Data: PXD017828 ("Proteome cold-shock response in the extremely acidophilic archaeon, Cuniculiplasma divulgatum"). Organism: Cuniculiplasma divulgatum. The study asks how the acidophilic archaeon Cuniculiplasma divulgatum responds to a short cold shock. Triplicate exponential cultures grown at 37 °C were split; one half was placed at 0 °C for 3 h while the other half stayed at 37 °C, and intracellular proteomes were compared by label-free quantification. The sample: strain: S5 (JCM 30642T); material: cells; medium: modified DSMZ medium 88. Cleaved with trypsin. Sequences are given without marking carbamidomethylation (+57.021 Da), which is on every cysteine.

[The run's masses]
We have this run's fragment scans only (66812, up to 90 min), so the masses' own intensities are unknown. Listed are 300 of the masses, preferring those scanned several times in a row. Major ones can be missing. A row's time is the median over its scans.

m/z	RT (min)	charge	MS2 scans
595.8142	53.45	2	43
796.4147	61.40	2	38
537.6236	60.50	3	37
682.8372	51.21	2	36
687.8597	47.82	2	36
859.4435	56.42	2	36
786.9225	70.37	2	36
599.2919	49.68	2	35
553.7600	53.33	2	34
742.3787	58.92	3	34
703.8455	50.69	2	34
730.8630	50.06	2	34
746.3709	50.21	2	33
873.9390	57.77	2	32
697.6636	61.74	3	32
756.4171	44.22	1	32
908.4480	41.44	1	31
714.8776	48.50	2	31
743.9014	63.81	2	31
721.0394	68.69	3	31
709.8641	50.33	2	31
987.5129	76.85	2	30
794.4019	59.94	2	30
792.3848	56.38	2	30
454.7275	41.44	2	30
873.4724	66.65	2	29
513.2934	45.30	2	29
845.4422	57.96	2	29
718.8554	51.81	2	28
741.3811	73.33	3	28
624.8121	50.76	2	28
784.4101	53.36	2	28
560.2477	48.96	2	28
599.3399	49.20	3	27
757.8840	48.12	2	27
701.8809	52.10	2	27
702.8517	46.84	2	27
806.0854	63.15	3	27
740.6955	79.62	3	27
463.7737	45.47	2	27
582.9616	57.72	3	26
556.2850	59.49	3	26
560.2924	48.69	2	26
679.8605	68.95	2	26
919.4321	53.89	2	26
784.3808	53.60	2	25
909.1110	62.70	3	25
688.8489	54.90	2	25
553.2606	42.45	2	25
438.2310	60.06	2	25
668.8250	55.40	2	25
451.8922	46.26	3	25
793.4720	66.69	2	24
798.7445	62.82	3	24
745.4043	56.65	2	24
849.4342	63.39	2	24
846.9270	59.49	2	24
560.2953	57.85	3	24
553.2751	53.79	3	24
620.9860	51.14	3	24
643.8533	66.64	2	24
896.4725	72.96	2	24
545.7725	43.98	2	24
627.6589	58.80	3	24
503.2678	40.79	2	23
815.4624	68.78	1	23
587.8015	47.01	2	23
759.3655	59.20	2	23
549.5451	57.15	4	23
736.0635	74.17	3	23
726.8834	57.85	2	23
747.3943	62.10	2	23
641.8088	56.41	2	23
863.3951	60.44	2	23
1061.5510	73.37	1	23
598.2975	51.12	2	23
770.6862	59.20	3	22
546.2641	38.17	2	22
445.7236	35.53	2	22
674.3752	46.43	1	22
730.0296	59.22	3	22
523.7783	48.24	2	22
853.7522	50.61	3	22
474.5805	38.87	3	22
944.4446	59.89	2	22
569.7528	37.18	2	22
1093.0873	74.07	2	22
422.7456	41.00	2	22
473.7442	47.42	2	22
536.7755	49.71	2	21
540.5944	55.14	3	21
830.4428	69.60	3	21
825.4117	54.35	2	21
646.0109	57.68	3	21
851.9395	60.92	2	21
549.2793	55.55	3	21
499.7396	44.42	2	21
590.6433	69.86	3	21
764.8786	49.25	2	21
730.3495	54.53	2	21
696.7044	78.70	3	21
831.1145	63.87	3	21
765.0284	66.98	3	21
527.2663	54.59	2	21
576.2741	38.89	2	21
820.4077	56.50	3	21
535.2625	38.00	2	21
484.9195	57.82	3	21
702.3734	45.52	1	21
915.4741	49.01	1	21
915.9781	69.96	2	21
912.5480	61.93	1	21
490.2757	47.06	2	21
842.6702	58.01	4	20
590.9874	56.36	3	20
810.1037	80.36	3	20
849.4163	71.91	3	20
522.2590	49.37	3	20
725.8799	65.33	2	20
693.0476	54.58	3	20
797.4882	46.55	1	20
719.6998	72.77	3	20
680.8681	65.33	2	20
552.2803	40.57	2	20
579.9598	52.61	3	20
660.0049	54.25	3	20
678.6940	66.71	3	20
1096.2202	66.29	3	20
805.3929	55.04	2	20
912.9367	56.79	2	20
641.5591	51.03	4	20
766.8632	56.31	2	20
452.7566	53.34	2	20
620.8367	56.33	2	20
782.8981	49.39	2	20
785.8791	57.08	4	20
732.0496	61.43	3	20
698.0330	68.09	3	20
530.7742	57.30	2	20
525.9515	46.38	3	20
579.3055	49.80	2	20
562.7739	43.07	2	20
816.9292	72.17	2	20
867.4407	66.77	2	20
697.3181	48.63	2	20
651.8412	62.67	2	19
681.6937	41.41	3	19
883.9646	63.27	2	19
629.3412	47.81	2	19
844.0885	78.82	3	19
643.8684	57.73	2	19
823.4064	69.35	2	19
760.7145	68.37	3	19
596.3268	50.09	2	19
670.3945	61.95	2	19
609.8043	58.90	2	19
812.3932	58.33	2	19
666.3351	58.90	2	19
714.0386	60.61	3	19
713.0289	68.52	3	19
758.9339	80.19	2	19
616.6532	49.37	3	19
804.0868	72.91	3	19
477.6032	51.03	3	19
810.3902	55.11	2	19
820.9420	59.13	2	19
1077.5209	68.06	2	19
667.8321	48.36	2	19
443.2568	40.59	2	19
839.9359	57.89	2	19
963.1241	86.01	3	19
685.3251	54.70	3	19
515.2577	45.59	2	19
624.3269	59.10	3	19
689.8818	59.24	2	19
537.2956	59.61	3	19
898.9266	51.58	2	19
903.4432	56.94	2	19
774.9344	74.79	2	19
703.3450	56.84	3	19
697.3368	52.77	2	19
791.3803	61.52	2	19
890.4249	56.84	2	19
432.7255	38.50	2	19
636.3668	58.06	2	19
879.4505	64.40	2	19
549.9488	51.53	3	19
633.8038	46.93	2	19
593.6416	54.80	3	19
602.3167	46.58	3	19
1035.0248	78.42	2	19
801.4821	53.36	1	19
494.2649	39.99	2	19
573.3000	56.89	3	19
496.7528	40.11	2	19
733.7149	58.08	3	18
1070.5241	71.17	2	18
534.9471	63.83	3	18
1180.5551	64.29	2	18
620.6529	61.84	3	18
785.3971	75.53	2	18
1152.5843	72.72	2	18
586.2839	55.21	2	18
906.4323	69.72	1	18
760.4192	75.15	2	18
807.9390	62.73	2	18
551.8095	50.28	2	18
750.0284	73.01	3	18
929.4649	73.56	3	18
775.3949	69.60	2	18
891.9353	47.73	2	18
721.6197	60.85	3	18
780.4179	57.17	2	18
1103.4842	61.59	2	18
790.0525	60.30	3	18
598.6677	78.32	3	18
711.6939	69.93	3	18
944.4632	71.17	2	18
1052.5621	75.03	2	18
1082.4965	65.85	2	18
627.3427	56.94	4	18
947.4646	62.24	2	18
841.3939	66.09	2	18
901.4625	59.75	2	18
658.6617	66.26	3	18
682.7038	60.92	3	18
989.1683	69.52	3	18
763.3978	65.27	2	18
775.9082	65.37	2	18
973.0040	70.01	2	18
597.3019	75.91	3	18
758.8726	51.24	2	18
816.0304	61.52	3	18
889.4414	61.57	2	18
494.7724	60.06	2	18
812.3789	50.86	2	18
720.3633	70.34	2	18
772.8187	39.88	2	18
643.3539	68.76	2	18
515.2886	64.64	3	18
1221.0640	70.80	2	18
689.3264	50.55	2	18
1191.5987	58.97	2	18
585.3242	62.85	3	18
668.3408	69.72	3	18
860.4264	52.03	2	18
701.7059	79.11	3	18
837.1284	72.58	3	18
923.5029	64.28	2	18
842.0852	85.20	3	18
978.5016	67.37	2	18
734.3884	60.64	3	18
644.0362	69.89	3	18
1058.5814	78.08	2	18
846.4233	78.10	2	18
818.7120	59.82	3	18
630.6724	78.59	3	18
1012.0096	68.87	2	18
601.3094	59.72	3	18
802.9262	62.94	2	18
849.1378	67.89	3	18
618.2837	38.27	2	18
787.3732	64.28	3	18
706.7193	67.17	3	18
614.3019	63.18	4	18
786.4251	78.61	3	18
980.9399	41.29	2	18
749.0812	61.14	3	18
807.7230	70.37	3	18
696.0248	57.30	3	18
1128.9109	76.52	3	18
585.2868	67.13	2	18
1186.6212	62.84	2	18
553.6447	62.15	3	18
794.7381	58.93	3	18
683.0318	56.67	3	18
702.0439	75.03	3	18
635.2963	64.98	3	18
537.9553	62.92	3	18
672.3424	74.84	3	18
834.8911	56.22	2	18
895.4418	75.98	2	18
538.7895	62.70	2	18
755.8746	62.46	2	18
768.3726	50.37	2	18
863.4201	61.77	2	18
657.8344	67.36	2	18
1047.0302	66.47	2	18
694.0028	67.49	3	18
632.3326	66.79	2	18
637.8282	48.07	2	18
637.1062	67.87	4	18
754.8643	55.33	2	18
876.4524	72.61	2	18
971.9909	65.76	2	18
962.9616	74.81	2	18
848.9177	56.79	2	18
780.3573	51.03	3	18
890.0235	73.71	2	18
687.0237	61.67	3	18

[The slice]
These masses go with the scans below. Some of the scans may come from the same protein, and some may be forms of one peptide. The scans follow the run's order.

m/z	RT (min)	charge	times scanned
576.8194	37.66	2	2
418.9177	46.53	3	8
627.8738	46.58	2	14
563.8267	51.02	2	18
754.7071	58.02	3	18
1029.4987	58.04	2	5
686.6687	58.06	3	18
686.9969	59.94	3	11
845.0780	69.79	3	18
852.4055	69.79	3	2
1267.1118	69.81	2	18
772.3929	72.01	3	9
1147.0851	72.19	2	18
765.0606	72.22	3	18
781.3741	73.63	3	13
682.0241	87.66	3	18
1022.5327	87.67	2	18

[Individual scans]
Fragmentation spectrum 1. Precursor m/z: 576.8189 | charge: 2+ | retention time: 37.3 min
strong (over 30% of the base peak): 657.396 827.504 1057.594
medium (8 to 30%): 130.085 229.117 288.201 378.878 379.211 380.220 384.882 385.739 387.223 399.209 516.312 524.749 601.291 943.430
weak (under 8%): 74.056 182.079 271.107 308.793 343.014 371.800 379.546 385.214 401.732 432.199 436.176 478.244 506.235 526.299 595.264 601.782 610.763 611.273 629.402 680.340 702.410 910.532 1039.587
Matches: {"EKEHIELVR": "probable"}
From: aconitate hydratase (CPM_0277, A0A1R4A5B9)
Explained peaks:
* 506.235 = b4-H2O
* 516.312 = y4
* 629.402 = y5

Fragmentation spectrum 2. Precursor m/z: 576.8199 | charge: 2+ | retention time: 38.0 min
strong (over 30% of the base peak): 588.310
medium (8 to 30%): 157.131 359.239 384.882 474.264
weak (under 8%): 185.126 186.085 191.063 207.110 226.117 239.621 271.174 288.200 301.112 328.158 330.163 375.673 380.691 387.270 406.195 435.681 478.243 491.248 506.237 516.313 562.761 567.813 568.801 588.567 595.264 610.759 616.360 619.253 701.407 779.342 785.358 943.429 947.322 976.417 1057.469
Matches: {"EKEHIELVR": "probable"}
From: aconitate hydratase (CPM_0277, A0A1R4A5B9)
Explained peaks:
* 387.270 = y3
* 506.237 = b4-H2O
* 516.313 = y4
* 567.813 = p-H2O++

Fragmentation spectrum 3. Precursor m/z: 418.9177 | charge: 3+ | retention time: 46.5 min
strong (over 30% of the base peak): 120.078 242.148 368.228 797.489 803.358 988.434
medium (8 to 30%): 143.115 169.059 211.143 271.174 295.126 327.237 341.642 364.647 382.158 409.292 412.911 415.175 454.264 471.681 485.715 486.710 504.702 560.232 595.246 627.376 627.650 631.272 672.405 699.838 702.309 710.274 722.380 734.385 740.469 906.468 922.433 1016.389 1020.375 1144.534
Matches: {"KAVDLGLTVNPK": "uncertain"}
From: aconitate hydratase (CPM_0277, A0A1R4A5B9), if the peptide is right
Explained peaks:
* 412.911 = p-H2O+++

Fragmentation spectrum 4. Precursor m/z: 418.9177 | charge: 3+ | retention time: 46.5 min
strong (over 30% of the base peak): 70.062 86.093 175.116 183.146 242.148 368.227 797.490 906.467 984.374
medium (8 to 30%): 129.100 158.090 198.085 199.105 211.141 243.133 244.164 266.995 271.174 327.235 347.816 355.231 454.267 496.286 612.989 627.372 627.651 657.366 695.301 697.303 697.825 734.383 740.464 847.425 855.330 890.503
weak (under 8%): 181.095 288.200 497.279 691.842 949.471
Matches: {"KAVDLGLTVNPK": "uncertain"}
From: aconitate hydratase (CPM_0277, A0A1R4A5B9), if the peptide is right
Explained peaks:
* 199.105 = b4-NH3++
* 244.164 = y2

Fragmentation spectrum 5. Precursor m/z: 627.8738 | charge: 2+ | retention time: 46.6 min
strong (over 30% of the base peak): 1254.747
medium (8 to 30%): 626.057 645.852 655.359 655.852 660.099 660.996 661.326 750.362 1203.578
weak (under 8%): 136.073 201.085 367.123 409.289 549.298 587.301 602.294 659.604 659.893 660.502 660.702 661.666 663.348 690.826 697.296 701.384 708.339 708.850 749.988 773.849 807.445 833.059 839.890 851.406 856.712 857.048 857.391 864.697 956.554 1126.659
Matches: {"KAVDLGLTVNPK": "uncertain"}
From: aconitate hydratase (CPM_0277, A0A1R4A5B9), if the peptide is right
Explained peaks:
* 956.554 = y9
* 1126.659 = y11
* 1254.747 = p

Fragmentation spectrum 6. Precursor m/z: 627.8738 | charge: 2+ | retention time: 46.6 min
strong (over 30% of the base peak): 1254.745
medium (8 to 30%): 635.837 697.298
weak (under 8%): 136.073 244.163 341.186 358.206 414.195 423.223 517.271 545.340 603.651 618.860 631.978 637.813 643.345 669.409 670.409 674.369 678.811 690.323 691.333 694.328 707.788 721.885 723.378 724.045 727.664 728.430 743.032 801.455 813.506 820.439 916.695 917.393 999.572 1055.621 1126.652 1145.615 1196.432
Matches: {"KAVDLGLTVNPK": "probable"}
From: aconitate hydratase (CPM_0277, A0A1R4A5B9)
Explained peaks:
* 244.163 = y2
* 341.186 = y3-NH3
* 358.206 = y3
* 618.860 = p-H2O++
* 728.430 = y7
* 1055.621 = y10
* 1126.652 = y11
* 1254.745 = p

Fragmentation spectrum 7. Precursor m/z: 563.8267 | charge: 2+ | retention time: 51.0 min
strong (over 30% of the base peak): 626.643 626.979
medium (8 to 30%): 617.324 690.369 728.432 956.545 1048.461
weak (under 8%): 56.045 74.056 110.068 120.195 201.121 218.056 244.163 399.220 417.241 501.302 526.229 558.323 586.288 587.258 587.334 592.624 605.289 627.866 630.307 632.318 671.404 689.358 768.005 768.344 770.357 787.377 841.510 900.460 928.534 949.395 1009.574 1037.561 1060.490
Matches: {"AVDLGLTVNPK": "probable"}
From: aconitate hydratase (CPM_0277, A0A1R4A5B9)
Explained peaks:
* 244.163 = y2
* 399.220 = b4
* 558.323 = y5
* 671.404 = y6
* 728.432 = y7
* 841.510 = y8
* 956.545 = y9

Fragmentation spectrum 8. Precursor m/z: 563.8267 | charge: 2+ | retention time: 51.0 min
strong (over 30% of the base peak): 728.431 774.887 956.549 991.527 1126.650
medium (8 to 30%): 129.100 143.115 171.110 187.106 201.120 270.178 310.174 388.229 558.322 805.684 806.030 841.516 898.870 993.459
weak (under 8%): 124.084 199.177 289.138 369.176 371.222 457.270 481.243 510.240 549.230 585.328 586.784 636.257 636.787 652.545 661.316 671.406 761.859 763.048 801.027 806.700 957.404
Same precursor as scan 7 and at about the same time. The peaks in common include scan 7's y5, y6, y7, y8 and y9.
Matches: {"AVDLGLTVNPK": "secure"}
From: aconitate hydratase (CPM_0277, A0A1R4A5B9)
Explained peaks:
* 143.115 = a2
* 171.110 = b2
* 457.270 = y4
* 558.322 = y5
* 671.406 = y6
* 728.431 = y7
* 841.516 = y8
* 956.549 = y9

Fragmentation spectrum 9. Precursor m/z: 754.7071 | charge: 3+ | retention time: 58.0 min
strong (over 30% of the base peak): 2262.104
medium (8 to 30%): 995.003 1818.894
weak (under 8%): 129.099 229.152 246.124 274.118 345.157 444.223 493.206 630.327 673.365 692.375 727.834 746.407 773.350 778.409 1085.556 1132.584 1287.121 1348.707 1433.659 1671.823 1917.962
Matches: {"CLAVFGDSVTTDHISPAGSISK": "uncertain"}
From: aconitate hydratase (CPM_0277, A0A1R4A5B9), if the peptide is right
Explained peaks:
* 345.157 = b3
* 746.407 = y8
* 995.003 = y20++
* 1671.823 = y17
* 1818.894 = y18
* 1917.962 = y19
* 2262.104 = p

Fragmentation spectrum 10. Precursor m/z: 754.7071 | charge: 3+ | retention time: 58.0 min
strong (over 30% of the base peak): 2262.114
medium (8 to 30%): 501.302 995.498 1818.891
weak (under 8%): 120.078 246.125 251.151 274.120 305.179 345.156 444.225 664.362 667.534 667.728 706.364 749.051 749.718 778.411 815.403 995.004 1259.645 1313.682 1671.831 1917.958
Matches: {"CLAVFGDSVTTDHISPAGSISK": "uncertain"}
From: aconitate hydratase (CPM_0277, A0A1R4A5B9), if the peptide is right
Explained peaks:
* 246.125 = a2
* 274.120 = b2
* 345.156 = b3
* 444.225 = b4
* 995.004 = y20++
* 995.498 = y20++ 13C
* 1313.682 = y13
* 1671.831 = y17
* 1818.891 = y18
* 1917.958 = y19
* 2262.114 = p

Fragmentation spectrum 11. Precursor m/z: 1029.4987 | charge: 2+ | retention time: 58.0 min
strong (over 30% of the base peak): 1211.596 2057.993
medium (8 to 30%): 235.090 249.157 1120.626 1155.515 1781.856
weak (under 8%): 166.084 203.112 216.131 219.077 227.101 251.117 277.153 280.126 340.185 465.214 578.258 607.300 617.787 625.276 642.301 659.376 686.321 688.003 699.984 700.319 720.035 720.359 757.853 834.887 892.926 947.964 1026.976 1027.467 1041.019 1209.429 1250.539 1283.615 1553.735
Matches: {"YLIDNGVKPEDFNSFGSR": "probable"}
From: aconitate hydratase (CPM_0277, A0A1R4A5B9)
Explained peaks:
* 249.157 = a2
* 277.153 = b2
* 578.258 = y10++
* 642.301 = y11++
* 720.359 = y13++
* 834.887 = y15++
* 947.964 = y17++
* 1155.515 = y10
* 1283.615 = y11
* 1553.735 = y14
* 1781.856 = y16
* 2057.993 = p

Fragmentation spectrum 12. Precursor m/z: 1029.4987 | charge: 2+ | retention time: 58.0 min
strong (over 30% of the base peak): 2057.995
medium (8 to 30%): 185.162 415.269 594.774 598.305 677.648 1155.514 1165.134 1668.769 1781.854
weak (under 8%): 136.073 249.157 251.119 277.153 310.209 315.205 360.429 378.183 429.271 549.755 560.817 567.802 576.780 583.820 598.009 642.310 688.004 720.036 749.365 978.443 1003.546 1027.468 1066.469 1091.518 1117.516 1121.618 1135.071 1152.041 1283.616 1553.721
The same precursor as scan 11 and at about the same time. Recurring here: that scan's b2, y10, y11, y11++, y14 and y16.
Matches: {"YLIDNGVKPEDFNSFGSR": "probable"}
From: aconitate hydratase (CPM_0277, A0A1R4A5B9)
Explained peaks:
* 136.073 = imm(Y)
* 249.157 = a2
* 277.153 = b2
* 642.310 = y11++
* 1155.514 = y10
* 1283.616 = y11
* 1553.721 = y14
* 1668.769 = y15
* 1781.854 = y16
* 2057.995 = p

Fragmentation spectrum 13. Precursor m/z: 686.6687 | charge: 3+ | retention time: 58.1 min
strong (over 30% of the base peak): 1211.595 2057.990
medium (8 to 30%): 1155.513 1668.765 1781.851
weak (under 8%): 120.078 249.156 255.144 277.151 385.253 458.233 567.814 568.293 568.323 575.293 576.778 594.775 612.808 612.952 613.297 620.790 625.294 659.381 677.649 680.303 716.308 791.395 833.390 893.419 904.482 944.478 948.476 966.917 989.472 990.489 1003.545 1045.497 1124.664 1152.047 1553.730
The same neutral mass as scan 11, in a different charge state and at about the same time. Recurring here: that scan's b2, y10, y14 and y16.
Matches: {"YLIDNGVKPEDFNSFGSR": "uncertain"}
From: aconitate hydratase (CPM_0277, A0A1R4A5B9), if the peptide is right
Explained peaks:
* 120.078 = imm(F)
* 249.156 = a2
* 277.151 = b2
* 1155.513 = y10
* 1553.730 = y14
* 1668.765 = y15
* 1781.851 = y16
* 2057.990 = p

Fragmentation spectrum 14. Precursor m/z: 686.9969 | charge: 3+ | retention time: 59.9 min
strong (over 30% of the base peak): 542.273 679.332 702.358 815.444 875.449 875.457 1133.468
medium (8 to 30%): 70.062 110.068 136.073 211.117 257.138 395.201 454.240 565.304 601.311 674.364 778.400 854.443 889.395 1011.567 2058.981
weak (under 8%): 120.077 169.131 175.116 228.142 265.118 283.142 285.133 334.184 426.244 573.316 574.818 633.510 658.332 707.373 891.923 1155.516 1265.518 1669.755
Matches: {"YLIDN(deam)GVKPEDFNSFGSR": "uncertain"}
From: aconitate hydratase (CPM_0277, A0A1R4A5B9), if the peptide is right
Explained peaks:
* 136.073 = imm(Y)
* 175.116 = y1
* 891.923 = y16++
* 1155.516 = y10
* 1669.755 = y15
* 2058.981 = p

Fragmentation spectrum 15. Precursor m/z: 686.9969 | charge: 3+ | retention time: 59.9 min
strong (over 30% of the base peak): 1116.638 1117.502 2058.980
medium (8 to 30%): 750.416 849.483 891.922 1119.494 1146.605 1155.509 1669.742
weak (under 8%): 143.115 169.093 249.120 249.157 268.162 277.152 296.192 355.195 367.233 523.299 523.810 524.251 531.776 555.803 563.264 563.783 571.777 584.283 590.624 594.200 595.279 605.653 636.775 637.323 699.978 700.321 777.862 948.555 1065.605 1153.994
Compared with scan 12, this peptide measures about 0.99 Da heavier. Shared peaks include that scan's b2 and y10. Shifted by that mass: that scan's y15 to 1669.742.
Matches: {"YLIDN(deam)GVKPEDFNSFGSR": "uncertain"}
From: aconitate hydratase (CPM_0277, A0A1R4A5B9), if the peptide is right
Explained peaks:
* 249.157 = a2
* 277.152 = b2
* 777.862 = y14++
* 891.922 = y16++
* 1155.509 = y10
* 1669.742 = y15
* 2058.980 = p

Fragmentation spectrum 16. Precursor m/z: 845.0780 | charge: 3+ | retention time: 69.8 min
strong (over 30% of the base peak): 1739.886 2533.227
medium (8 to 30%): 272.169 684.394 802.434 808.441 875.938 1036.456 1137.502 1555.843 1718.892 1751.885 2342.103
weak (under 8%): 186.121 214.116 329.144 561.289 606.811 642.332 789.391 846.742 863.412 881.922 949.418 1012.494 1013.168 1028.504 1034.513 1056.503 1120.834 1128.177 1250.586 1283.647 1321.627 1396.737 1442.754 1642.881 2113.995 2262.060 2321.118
Matches: {"NVDLTDGDVVIAAITSCTNTSNPR": "probable"}
From: aconitate hydratase (CPM_0277, A0A1R4A5B9)
Explained peaks:
* 186.121 = a2
* 214.116 = b2
* 272.169 = y2
* 329.144 = b3
* 789.391 = y7
* 949.418 = y8
* 1028.504 = b10
* 1036.456 = y9
* 1137.502 = y10
* 1250.586 = y11
* 1283.647 = b13
* 1321.627 = y12
* 1396.737 = b14
* 2262.060 = b22
* 2342.103 = b23-NH3
* 2533.227 = p

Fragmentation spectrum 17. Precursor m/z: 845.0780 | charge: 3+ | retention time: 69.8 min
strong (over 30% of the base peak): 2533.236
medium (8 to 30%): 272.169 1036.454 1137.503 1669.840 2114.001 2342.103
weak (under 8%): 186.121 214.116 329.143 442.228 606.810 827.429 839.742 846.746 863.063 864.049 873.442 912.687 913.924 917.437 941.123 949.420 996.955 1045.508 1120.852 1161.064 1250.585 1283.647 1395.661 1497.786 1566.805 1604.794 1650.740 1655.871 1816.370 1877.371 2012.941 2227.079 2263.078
The same precursor as scan 16 and at about the same time. Recurring here: scan 16's b2, b3, b13, y2, y8, y9, y10 and y11.
Matches: {"NVDLTDGDVVIAAITSCTNTSNPR": "probable"}
From: aconitate hydratase (CPM_0277, A0A1R4A5B9)
Explained peaks:
* 186.121 = a2
* 214.116 = b2
* 272.169 = y2
* 329.143 = b3
* 442.228 = b4
* 949.420 = y8
* 1036.454 = y9
* 1137.503 = y10
* 1250.585 = y11
* 1283.647 = b13
* 1497.786 = b15
* 1566.805 = b16-H2O
* 1604.794 = y15
* 2342.103 = b23-NH3

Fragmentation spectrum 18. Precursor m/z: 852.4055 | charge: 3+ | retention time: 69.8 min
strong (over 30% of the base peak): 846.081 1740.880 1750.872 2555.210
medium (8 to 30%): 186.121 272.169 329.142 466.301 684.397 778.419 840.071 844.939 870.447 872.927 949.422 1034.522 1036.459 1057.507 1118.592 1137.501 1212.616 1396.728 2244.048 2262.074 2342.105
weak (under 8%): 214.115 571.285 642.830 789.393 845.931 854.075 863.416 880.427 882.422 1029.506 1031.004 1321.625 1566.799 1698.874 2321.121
Matches: {"NVDLTDGDVVIAAITSCTNTSNPR with a sodium ion in place of a proton (+21.982 Da); the site is not settled": "uncertain"}
From: aconitate hydratase (CPM_0277, A0A1R4A5B9), if the peptide is right
Explained peaks:
* 186.121 = a2
* 214.115 = b2
* 272.169 = y2
* 329.142 = b3
* 789.393 = y7
* 949.422 = y8
* 1036.459 = y9
* 1057.507 = y20++
* 1137.501 = y10
* 1321.625 = y12
* 2342.105 = y22
* 2555.210 = p

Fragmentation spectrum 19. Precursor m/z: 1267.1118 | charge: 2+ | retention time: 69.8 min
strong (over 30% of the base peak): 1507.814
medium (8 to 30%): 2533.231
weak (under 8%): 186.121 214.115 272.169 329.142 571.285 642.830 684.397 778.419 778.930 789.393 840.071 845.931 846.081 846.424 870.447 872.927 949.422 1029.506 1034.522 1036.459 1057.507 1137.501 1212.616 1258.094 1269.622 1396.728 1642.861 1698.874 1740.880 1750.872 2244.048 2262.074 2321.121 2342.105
The same neutral mass as scan 16, in a different charge state and at about the same time. Shared peaks include scan 16's b3, b14, b22, y2, y7, y8, y9 and y10.
Matches: {"NVDLTDGDVVIAAITSCTNTSNPR": "probable"}
From: aconitate hydratase (CPM_0277, A0A1R4A5B9)
Explained peaks:
* 186.121 = a2
* 214.115 = b2
* 272.169 = y2
* 329.142 = b3
* 789.393 = y7
* 949.422 = y8
* 1036.459 = y9
* 1137.501 = y10
* 1212.616 = b12
* 1258.094 = p-H2O++
* 1396.728 = b14
* 2244.048 = b22-H2O
* 2262.074 = b22
* 2342.105 = b23-NH3
* 2533.231 = p

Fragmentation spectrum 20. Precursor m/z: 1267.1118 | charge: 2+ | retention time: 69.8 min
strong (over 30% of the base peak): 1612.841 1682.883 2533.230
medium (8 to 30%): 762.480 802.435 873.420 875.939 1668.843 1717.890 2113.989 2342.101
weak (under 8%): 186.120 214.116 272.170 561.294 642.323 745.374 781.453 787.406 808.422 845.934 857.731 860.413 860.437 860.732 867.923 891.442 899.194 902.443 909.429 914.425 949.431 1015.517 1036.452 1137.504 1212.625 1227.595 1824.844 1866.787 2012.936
Same precursor as scan 19 and at about the same time. The peaks in common include that scan's b2, b12, y2, y8, y9 and y10.
Matches: {"NVDLTDGDVVIAAITSCTNTSNPR": "probable"}
From: aconitate hydratase (CPM_0277, A0A1R4A5B9)
Explained peaks:
* 186.120 = a2
* 214.116 = b2
* 272.170 = y2
* 949.431 = y8
* 1036.452 = y9
* 1137.504 = y10
* 1212.625 = b12
* 2342.101 = b23-NH3
* 2533.230 = p

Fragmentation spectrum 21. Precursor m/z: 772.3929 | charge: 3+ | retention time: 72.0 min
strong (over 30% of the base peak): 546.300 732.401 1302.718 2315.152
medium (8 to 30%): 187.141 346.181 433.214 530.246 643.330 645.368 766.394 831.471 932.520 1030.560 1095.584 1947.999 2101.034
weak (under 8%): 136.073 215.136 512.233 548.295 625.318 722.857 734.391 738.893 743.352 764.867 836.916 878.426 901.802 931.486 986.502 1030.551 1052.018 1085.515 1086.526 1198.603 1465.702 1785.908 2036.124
Matches: {"TIEDAIVNNDLYTVSVLSGNR and a sodium ion in place of a proton (+21.982 Da), position not fixed by the fragments": "probable"}
From: aconitate hydratase (CPM_0277, A0A1R4A5B9)
Explained peaks:
* 187.141 = a2
* 215.136 = b2
* 346.181 = y3
* 433.214 = y4
* 512.233 = b5-H2O
* 530.246 = b5
* 546.300 = y5
* 548.295 = y10++
* 625.318 = b6-H2O
* 643.330 = b6
* 645.368 = y6
* 732.401 = y7
* 766.394 = p-H2O+++
* 831.471 = y8
* 836.916 = y15++
* 932.520 = y9
* 986.502 = y18++
* 1095.584 = y10
* 1785.908 = y16
* 2101.034 = y19
* 2315.152 = p

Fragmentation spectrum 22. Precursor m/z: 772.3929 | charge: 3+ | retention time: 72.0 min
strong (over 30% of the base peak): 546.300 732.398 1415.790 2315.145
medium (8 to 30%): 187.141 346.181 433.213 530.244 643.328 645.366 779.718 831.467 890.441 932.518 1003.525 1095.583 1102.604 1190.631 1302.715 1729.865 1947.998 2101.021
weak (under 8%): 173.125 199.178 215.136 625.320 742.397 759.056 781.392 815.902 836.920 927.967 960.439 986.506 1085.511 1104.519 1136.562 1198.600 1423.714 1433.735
Same precursor as scan 21 and at about the same time. Shared peaks include that scan's y6, y7, y8, y9, y10, y15++, y18++ and y19.
Matches: {"TIEDAIVNNDLYTVSVLSGNR + a sodium ion in place of a proton (+21.982 Da) (site open)": "probable"}
From: aconitate hydratase (CPM_0277, A0A1R4A5B9)
Explained peaks:
* 187.141 = a2
* 215.136 = b2
* 346.181 = y3
* 433.213 = y4
* 530.244 = b5
* 546.300 = y5
* 625.320 = b6-H2O
* 643.328 = b6
* 645.366 = y6
* 732.398 = y7
* 742.397 = b7
* 831.467 = y8
* 836.920 = y15++
* 932.518 = y9
* 986.506 = y18++
* 1095.583 = y10
* 1190.631 = y11-H2O
* 2101.021 = y19
* 2315.145 = p

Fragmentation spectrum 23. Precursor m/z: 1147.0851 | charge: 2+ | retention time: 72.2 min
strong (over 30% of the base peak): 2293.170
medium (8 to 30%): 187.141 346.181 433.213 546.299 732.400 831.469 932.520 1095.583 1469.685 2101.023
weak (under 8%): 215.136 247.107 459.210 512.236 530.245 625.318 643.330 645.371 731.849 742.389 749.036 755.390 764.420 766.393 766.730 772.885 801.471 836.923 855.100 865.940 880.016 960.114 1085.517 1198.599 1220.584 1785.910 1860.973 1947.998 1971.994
Compared with scan 21, this peptide measures about 22.00 Da lighter. The peaks in common include that scan's y3, y4, y5, y6, y7, y8, y9 and y10.
Matches: {"TIEDAIVNNDLYTVSVLSGNR": "secure"}
From: aconitate hydratase (CPM_0277, A0A1R4A5B9)
Explained peaks:
* 187.141 = a2
* 215.136 = b2
* 346.181 = y3
* 433.213 = y4
* 459.210 = b4
* 512.236 = b5-H2O
* 530.245 = b5
* 546.299 = y5
* 625.318 = b6-H2O
* 643.330 = b6
* 645.371 = y6
* 732.400 = y7
* 742.389 = b7
* 831.469 = y8
* 932.520 = y9
* 1085.517 = b10
* 1095.583 = y10
* 1198.599 = b11
* 1860.973 = b17
* 1947.998 = b18
* 2101.023 = b20-H2O
* 2293.170 = p

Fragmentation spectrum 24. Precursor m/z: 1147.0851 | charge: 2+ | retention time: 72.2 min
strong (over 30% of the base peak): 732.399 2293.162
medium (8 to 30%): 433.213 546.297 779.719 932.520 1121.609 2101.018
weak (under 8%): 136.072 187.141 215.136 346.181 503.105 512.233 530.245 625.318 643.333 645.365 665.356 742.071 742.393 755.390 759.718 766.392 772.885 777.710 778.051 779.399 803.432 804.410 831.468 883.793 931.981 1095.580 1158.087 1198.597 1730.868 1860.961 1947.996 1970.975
Same precursor as scan 23 and at about the same time. Recurring here: scan 23's y3, y4, y5, y6, y7, y8, y9 and y10.
Matches: {"TIEDAIVNNDLYTVSVLSGNR": "secure"}
From: aconitate hydratase (CPM_0277, A0A1R4A5B9)
Explained peaks:
* 187.141 = a2
* 215.136 = b2
* 346.181 = y3
* 433.213 = y4
* 512.233 = b5-H2O
* 530.245 = b5
* 546.297 = y5
* 625.318 = b6-H2O
* 643.333 = b6
* 645.365 = y6
* 732.399 = y7
* 742.393 = b7
* 831.468 = y8
* 932.520 = y9
* 1095.580 = y10
* 1198.597 = b11
* 1730.868 = b16-NH3
* 1860.961 = b17
* 1947.996 = b18
* 2101.018 = b20-H2O
* 2293.162 = p

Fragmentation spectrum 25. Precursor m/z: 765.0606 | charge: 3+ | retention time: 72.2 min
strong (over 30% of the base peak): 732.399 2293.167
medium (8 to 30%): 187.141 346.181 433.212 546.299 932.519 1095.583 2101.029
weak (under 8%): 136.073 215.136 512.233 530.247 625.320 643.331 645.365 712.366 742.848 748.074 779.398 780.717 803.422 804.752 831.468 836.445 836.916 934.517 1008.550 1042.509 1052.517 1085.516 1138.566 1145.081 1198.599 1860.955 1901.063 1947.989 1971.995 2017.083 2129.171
The same neutral mass as scan 23, in a different charge state and at about the same time. The peaks in common include that scan's y3, y4, y5, y6, y7, y8, y9 and y10.
Matches: {"TIEDAIVNNDLYTVSVLSGNR": "secure"}
From: aconitate hydratase (CPM_0277, A0A1R4A5B9)
Explained peaks:
* 136.073 = imm(Y)
* 187.141 = a2
* 215.136 = b2
* 346.181 = y3
* 433.212 = y4
* 512.233 = b5-H2O
* 530.247 = b5
* 546.299 = y5
* 625.320 = b6-H2O
* 643.331 = b6
* 645.365 = y6
* 732.399 = y7
* 831.468 = y8
* 932.519 = y9
* 1085.516 = b10
* 1095.583 = y10
* 1198.599 = b11
* 1860.955 = b17
* 1947.989 = b18
* 2101.029 = b20-H2O
* 2293.167 = p

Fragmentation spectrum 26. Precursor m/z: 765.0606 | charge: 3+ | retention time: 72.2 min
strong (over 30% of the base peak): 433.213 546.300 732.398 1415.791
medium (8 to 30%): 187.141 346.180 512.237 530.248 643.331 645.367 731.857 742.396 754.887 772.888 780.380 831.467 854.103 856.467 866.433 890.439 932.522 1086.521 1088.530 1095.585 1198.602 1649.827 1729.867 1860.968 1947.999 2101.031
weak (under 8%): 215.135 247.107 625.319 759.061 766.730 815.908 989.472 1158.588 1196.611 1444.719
Same precursor as scan 25 and at about the same time. Recurring here: scan 25's y3, y4, y5, y6, y7, y8, y9 and y10.
Matches: {"TIEDAIVNNDLYTVSVLSGNR": "secure"}
From: aconitate hydratase (CPM_0277, A0A1R4A5B9)
Explained peaks:
* 187.141 = a2
* 215.135 = b2
* 346.180 = y3
* 433.213 = y4
* 512.237 = b5-H2O
* 530.248 = b5
* 546.300 = y5
* 625.319 = b6-H2O
* 643.331 = b6
* 645.367 = y6
* 732.398 = y7
* 742.396 = b7
* 759.061 = p-H2O+++
* 831.467 = y8
* 932.522 = y9
* 1095.585 = y10
* 1198.602 = b11
* 1444.719 = b13-H2O
* 1729.867 = b16-H2O
* 1860.968 = b17
* 1947.999 = b18
* 2101.031 = b20-H2O

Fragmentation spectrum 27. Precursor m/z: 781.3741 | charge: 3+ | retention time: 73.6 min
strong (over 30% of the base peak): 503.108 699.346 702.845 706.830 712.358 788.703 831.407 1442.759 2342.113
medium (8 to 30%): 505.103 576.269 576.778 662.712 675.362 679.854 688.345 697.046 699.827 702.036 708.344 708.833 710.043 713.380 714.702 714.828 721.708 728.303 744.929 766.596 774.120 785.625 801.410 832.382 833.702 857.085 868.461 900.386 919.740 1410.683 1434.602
Matches: {"LGFDLVGFGCTTCIGNSGPLEK": "uncertain"}
From: aconitate hydratase (CPM_0277, A0A1R4A5B9), if the peptide is right
Explained peaks:
* 801.410 = y8
* 2342.113 = p

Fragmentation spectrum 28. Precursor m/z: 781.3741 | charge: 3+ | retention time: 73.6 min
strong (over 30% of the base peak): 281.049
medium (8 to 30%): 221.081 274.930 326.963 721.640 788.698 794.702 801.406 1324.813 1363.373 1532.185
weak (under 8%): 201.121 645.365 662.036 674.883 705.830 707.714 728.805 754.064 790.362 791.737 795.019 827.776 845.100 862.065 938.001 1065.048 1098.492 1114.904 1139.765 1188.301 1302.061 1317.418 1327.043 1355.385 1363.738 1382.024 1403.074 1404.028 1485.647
Matches: {"LGFDLVGFGCTTCIGNSGPLEK": "uncertain"}
From: aconitate hydratase (CPM_0277, A0A1R4A5B9), if the peptide is right
Explained peaks:
* 645.365 = b6
* 801.406 = y8

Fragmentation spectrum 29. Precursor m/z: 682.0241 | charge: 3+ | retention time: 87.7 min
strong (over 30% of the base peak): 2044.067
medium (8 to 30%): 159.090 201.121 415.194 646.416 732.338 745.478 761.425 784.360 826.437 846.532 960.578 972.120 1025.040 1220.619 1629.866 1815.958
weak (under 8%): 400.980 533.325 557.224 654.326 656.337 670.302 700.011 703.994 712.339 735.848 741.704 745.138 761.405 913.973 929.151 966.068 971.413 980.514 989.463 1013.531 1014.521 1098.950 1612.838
Matches: {"DIWPSDQEINTVISSVLK": "probable"}
From: aconitate hydratase (CPM_0277, A0A1R4A5B9)
Explained peaks:
* 159.090 = imm(W)
* 201.121 = a2
* 415.194 = b3
* 533.325 = y5
* 557.224 = internal PSDQE
* 646.416 = y6
* 670.302 = internal PSDQEI
* 745.478 = y7
* 846.532 = y8
* 960.578 = y9
* 971.413 = b8
* 1612.838 = y15-NH3
* 1629.866 = y15
* 1815.958 = y16
* 2044.067 = p

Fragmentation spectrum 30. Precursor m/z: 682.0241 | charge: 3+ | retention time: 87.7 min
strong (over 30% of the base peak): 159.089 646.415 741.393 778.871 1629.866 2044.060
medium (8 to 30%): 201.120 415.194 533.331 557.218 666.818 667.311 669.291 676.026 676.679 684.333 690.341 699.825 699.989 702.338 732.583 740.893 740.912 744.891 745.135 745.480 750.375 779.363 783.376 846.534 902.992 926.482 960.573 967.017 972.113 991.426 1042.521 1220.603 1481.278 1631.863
Same precursor as scan 29 and at about the same time. The peaks in common include that scan's b3, y5, y6, y7, y8, y9 and y15.
Matches: {"DIWPSDQEINTVISSVLK": "probable"}
From: aconitate hydratase (CPM_0277, A0A1R4A5B9)
Explained peaks:
* 201.120 = a2
* 415.194 = b3
* 533.331 = y5
* 557.218 = internal PSDQE
* 646.415 = y6
* 676.026 = p-H2O+++
* 745.480 = y7
* 846.534 = y8
* 960.573 = y9
* 1629.866 = y15
* 2044.060 = p

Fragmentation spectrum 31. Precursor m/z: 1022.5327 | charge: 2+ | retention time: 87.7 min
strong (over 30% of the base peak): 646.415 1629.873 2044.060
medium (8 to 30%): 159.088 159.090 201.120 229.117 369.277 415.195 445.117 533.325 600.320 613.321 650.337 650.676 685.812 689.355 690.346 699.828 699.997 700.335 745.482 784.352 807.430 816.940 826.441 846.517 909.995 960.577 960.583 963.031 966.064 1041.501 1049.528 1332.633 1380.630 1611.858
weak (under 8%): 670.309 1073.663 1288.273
The same neutral mass as scan 29, at another charge and at about the same time. The peaks in common include that scan's b3, y5, y6, y7, y8, y9 and y15.
Matches: {"DIWPSDQEINTVISSVLK": "probable"}
From: aconitate hydratase (CPM_0277, A0A1R4A5B9)
Explained peaks:
* 159.090 = imm(W)
* 201.120 = a2
* 229.117 = b2
* 415.195 = b3
* 533.325 = y5
* 646.415 = y6
* 670.309 = internal PSDQEI
* 745.482 = y7
* 846.517 = y8
* 960.577 = y9
* 1073.663 = y10
* 1380.630 = b12-H2O
* 1611.858 = y15-H2O
* 1629.873 = y15
* 2044.060 = p

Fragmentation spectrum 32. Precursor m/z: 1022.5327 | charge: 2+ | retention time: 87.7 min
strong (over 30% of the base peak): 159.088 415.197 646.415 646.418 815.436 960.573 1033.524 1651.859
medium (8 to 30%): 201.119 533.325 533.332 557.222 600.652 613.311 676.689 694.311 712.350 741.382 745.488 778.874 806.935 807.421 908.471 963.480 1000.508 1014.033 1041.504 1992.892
Same precursor as scan 31 and at about the same time. Shared peaks include that scan's b3, y5, y6, y7 and y9.
Matches: {"DIWPSDQEINTVISSVLK": "probable"}
From: aconitate hydratase (CPM_0277, A0A1R4A5B9)
Explained peaks:
* 201.119 = a2
* 415.197 = b3
* 533.332 = y5
* 557.222 = internal PSDQE
* 646.415 = y6
* 745.488 = y7
* 806.935 = y15-NH3++
* 815.436 = y15++
* 908.471 = y16++
* 960.573 = y9
* 1014.033 = p-NH3++

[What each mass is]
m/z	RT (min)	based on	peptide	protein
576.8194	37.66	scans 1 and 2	EKEHIELVR	aconitate hydratase (A0A1R4A5B9)
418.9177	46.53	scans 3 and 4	KAVDLGLTVNPK (uncertain)	aconitate hydratase (A0A1R4A5B9), if the peptide is right
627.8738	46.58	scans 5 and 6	KAVDLGLTVNPK	aconitate hydratase (A0A1R4A5B9)
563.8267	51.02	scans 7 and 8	AVDLGLTVNPK	aconitate hydratase (A0A1R4A5B9)
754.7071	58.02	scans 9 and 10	CLAVFGDSVTTDHISPAGSISK (uncertain)	aconitate hydratase (A0A1R4A5B9), if the peptide is right
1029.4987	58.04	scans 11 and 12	YLIDNGVKPEDFNSFGSR	aconitate hydratase (A0A1R4A5B9)
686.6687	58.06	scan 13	YLIDNGVKPEDFNSFGSR (uncertain)	aconitate hydratase (A0A1R4A5B9), if the peptide is right
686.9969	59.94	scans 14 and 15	YLIDN(deam)GVKPEDFNSFGSR (uncertain)	aconitate hydratase (A0A1R4A5B9), if the peptide is right
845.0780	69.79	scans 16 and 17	NVDLTDGDVVIAAITSCTNTSNPR	aconitate hydratase (A0A1R4A5B9)
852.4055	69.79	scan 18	NVDLTDGDVVIAAITSCTNTSNPR, carrying a sodium ion in place of a proton (+21.982 Da) at an undetermined site (only a guess)	aconitate hydratase (A0A1R4A5B9), if the peptide is right
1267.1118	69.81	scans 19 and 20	NVDLTDGDVVIAAITSCTNTSNPR	aconitate hydratase (A0A1R4A5B9)
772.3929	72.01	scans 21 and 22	TIEDAIVNNDLYTVSVLSGNR, carrying a sodium ion in place of a proton (+21.982 Da) at an undetermined site	aconitate hydratase (A0A1R4A5B9)
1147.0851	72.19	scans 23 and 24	TIEDAIVNNDLYTVSVLSGNR	aconitate hydratase (A0A1R4A5B9)
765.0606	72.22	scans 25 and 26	TIEDAIVNNDLYTVSVLSGNR	aconitate hydratase (A0A1R4A5B9)
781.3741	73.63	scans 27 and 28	LGFDLVGFGCTTCIGNSGPLEK (uncertain)	aconitate hydratase (A0A1R4A5B9), if the peptide is right
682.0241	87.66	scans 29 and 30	DIWPSDQEINTVISSVLK	aconitate hydratase (A0A1R4A5B9)
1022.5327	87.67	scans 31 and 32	DIWPSDQEINTVISSVLK	aconitate hydratase (A0A1R4A5B9)

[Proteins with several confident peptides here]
- Scans 1, 2, 6, 7, 8, 11, 12, 16, 17, 19, 20, 21, 22, 23, 24, 25, 26, 29, 30, 31 and 32: 7 peptides of aconitate hydratase (CPM_0277, A0A1R4A5B9). These scans cover residues 330-338, 423-446, 457-468, 518-538, 590-607 and 698-715 of its 895 residues. Scans 3, 4, 5, 9, 10, 13, 14, 15, 18, 27 and 28 may belong here too.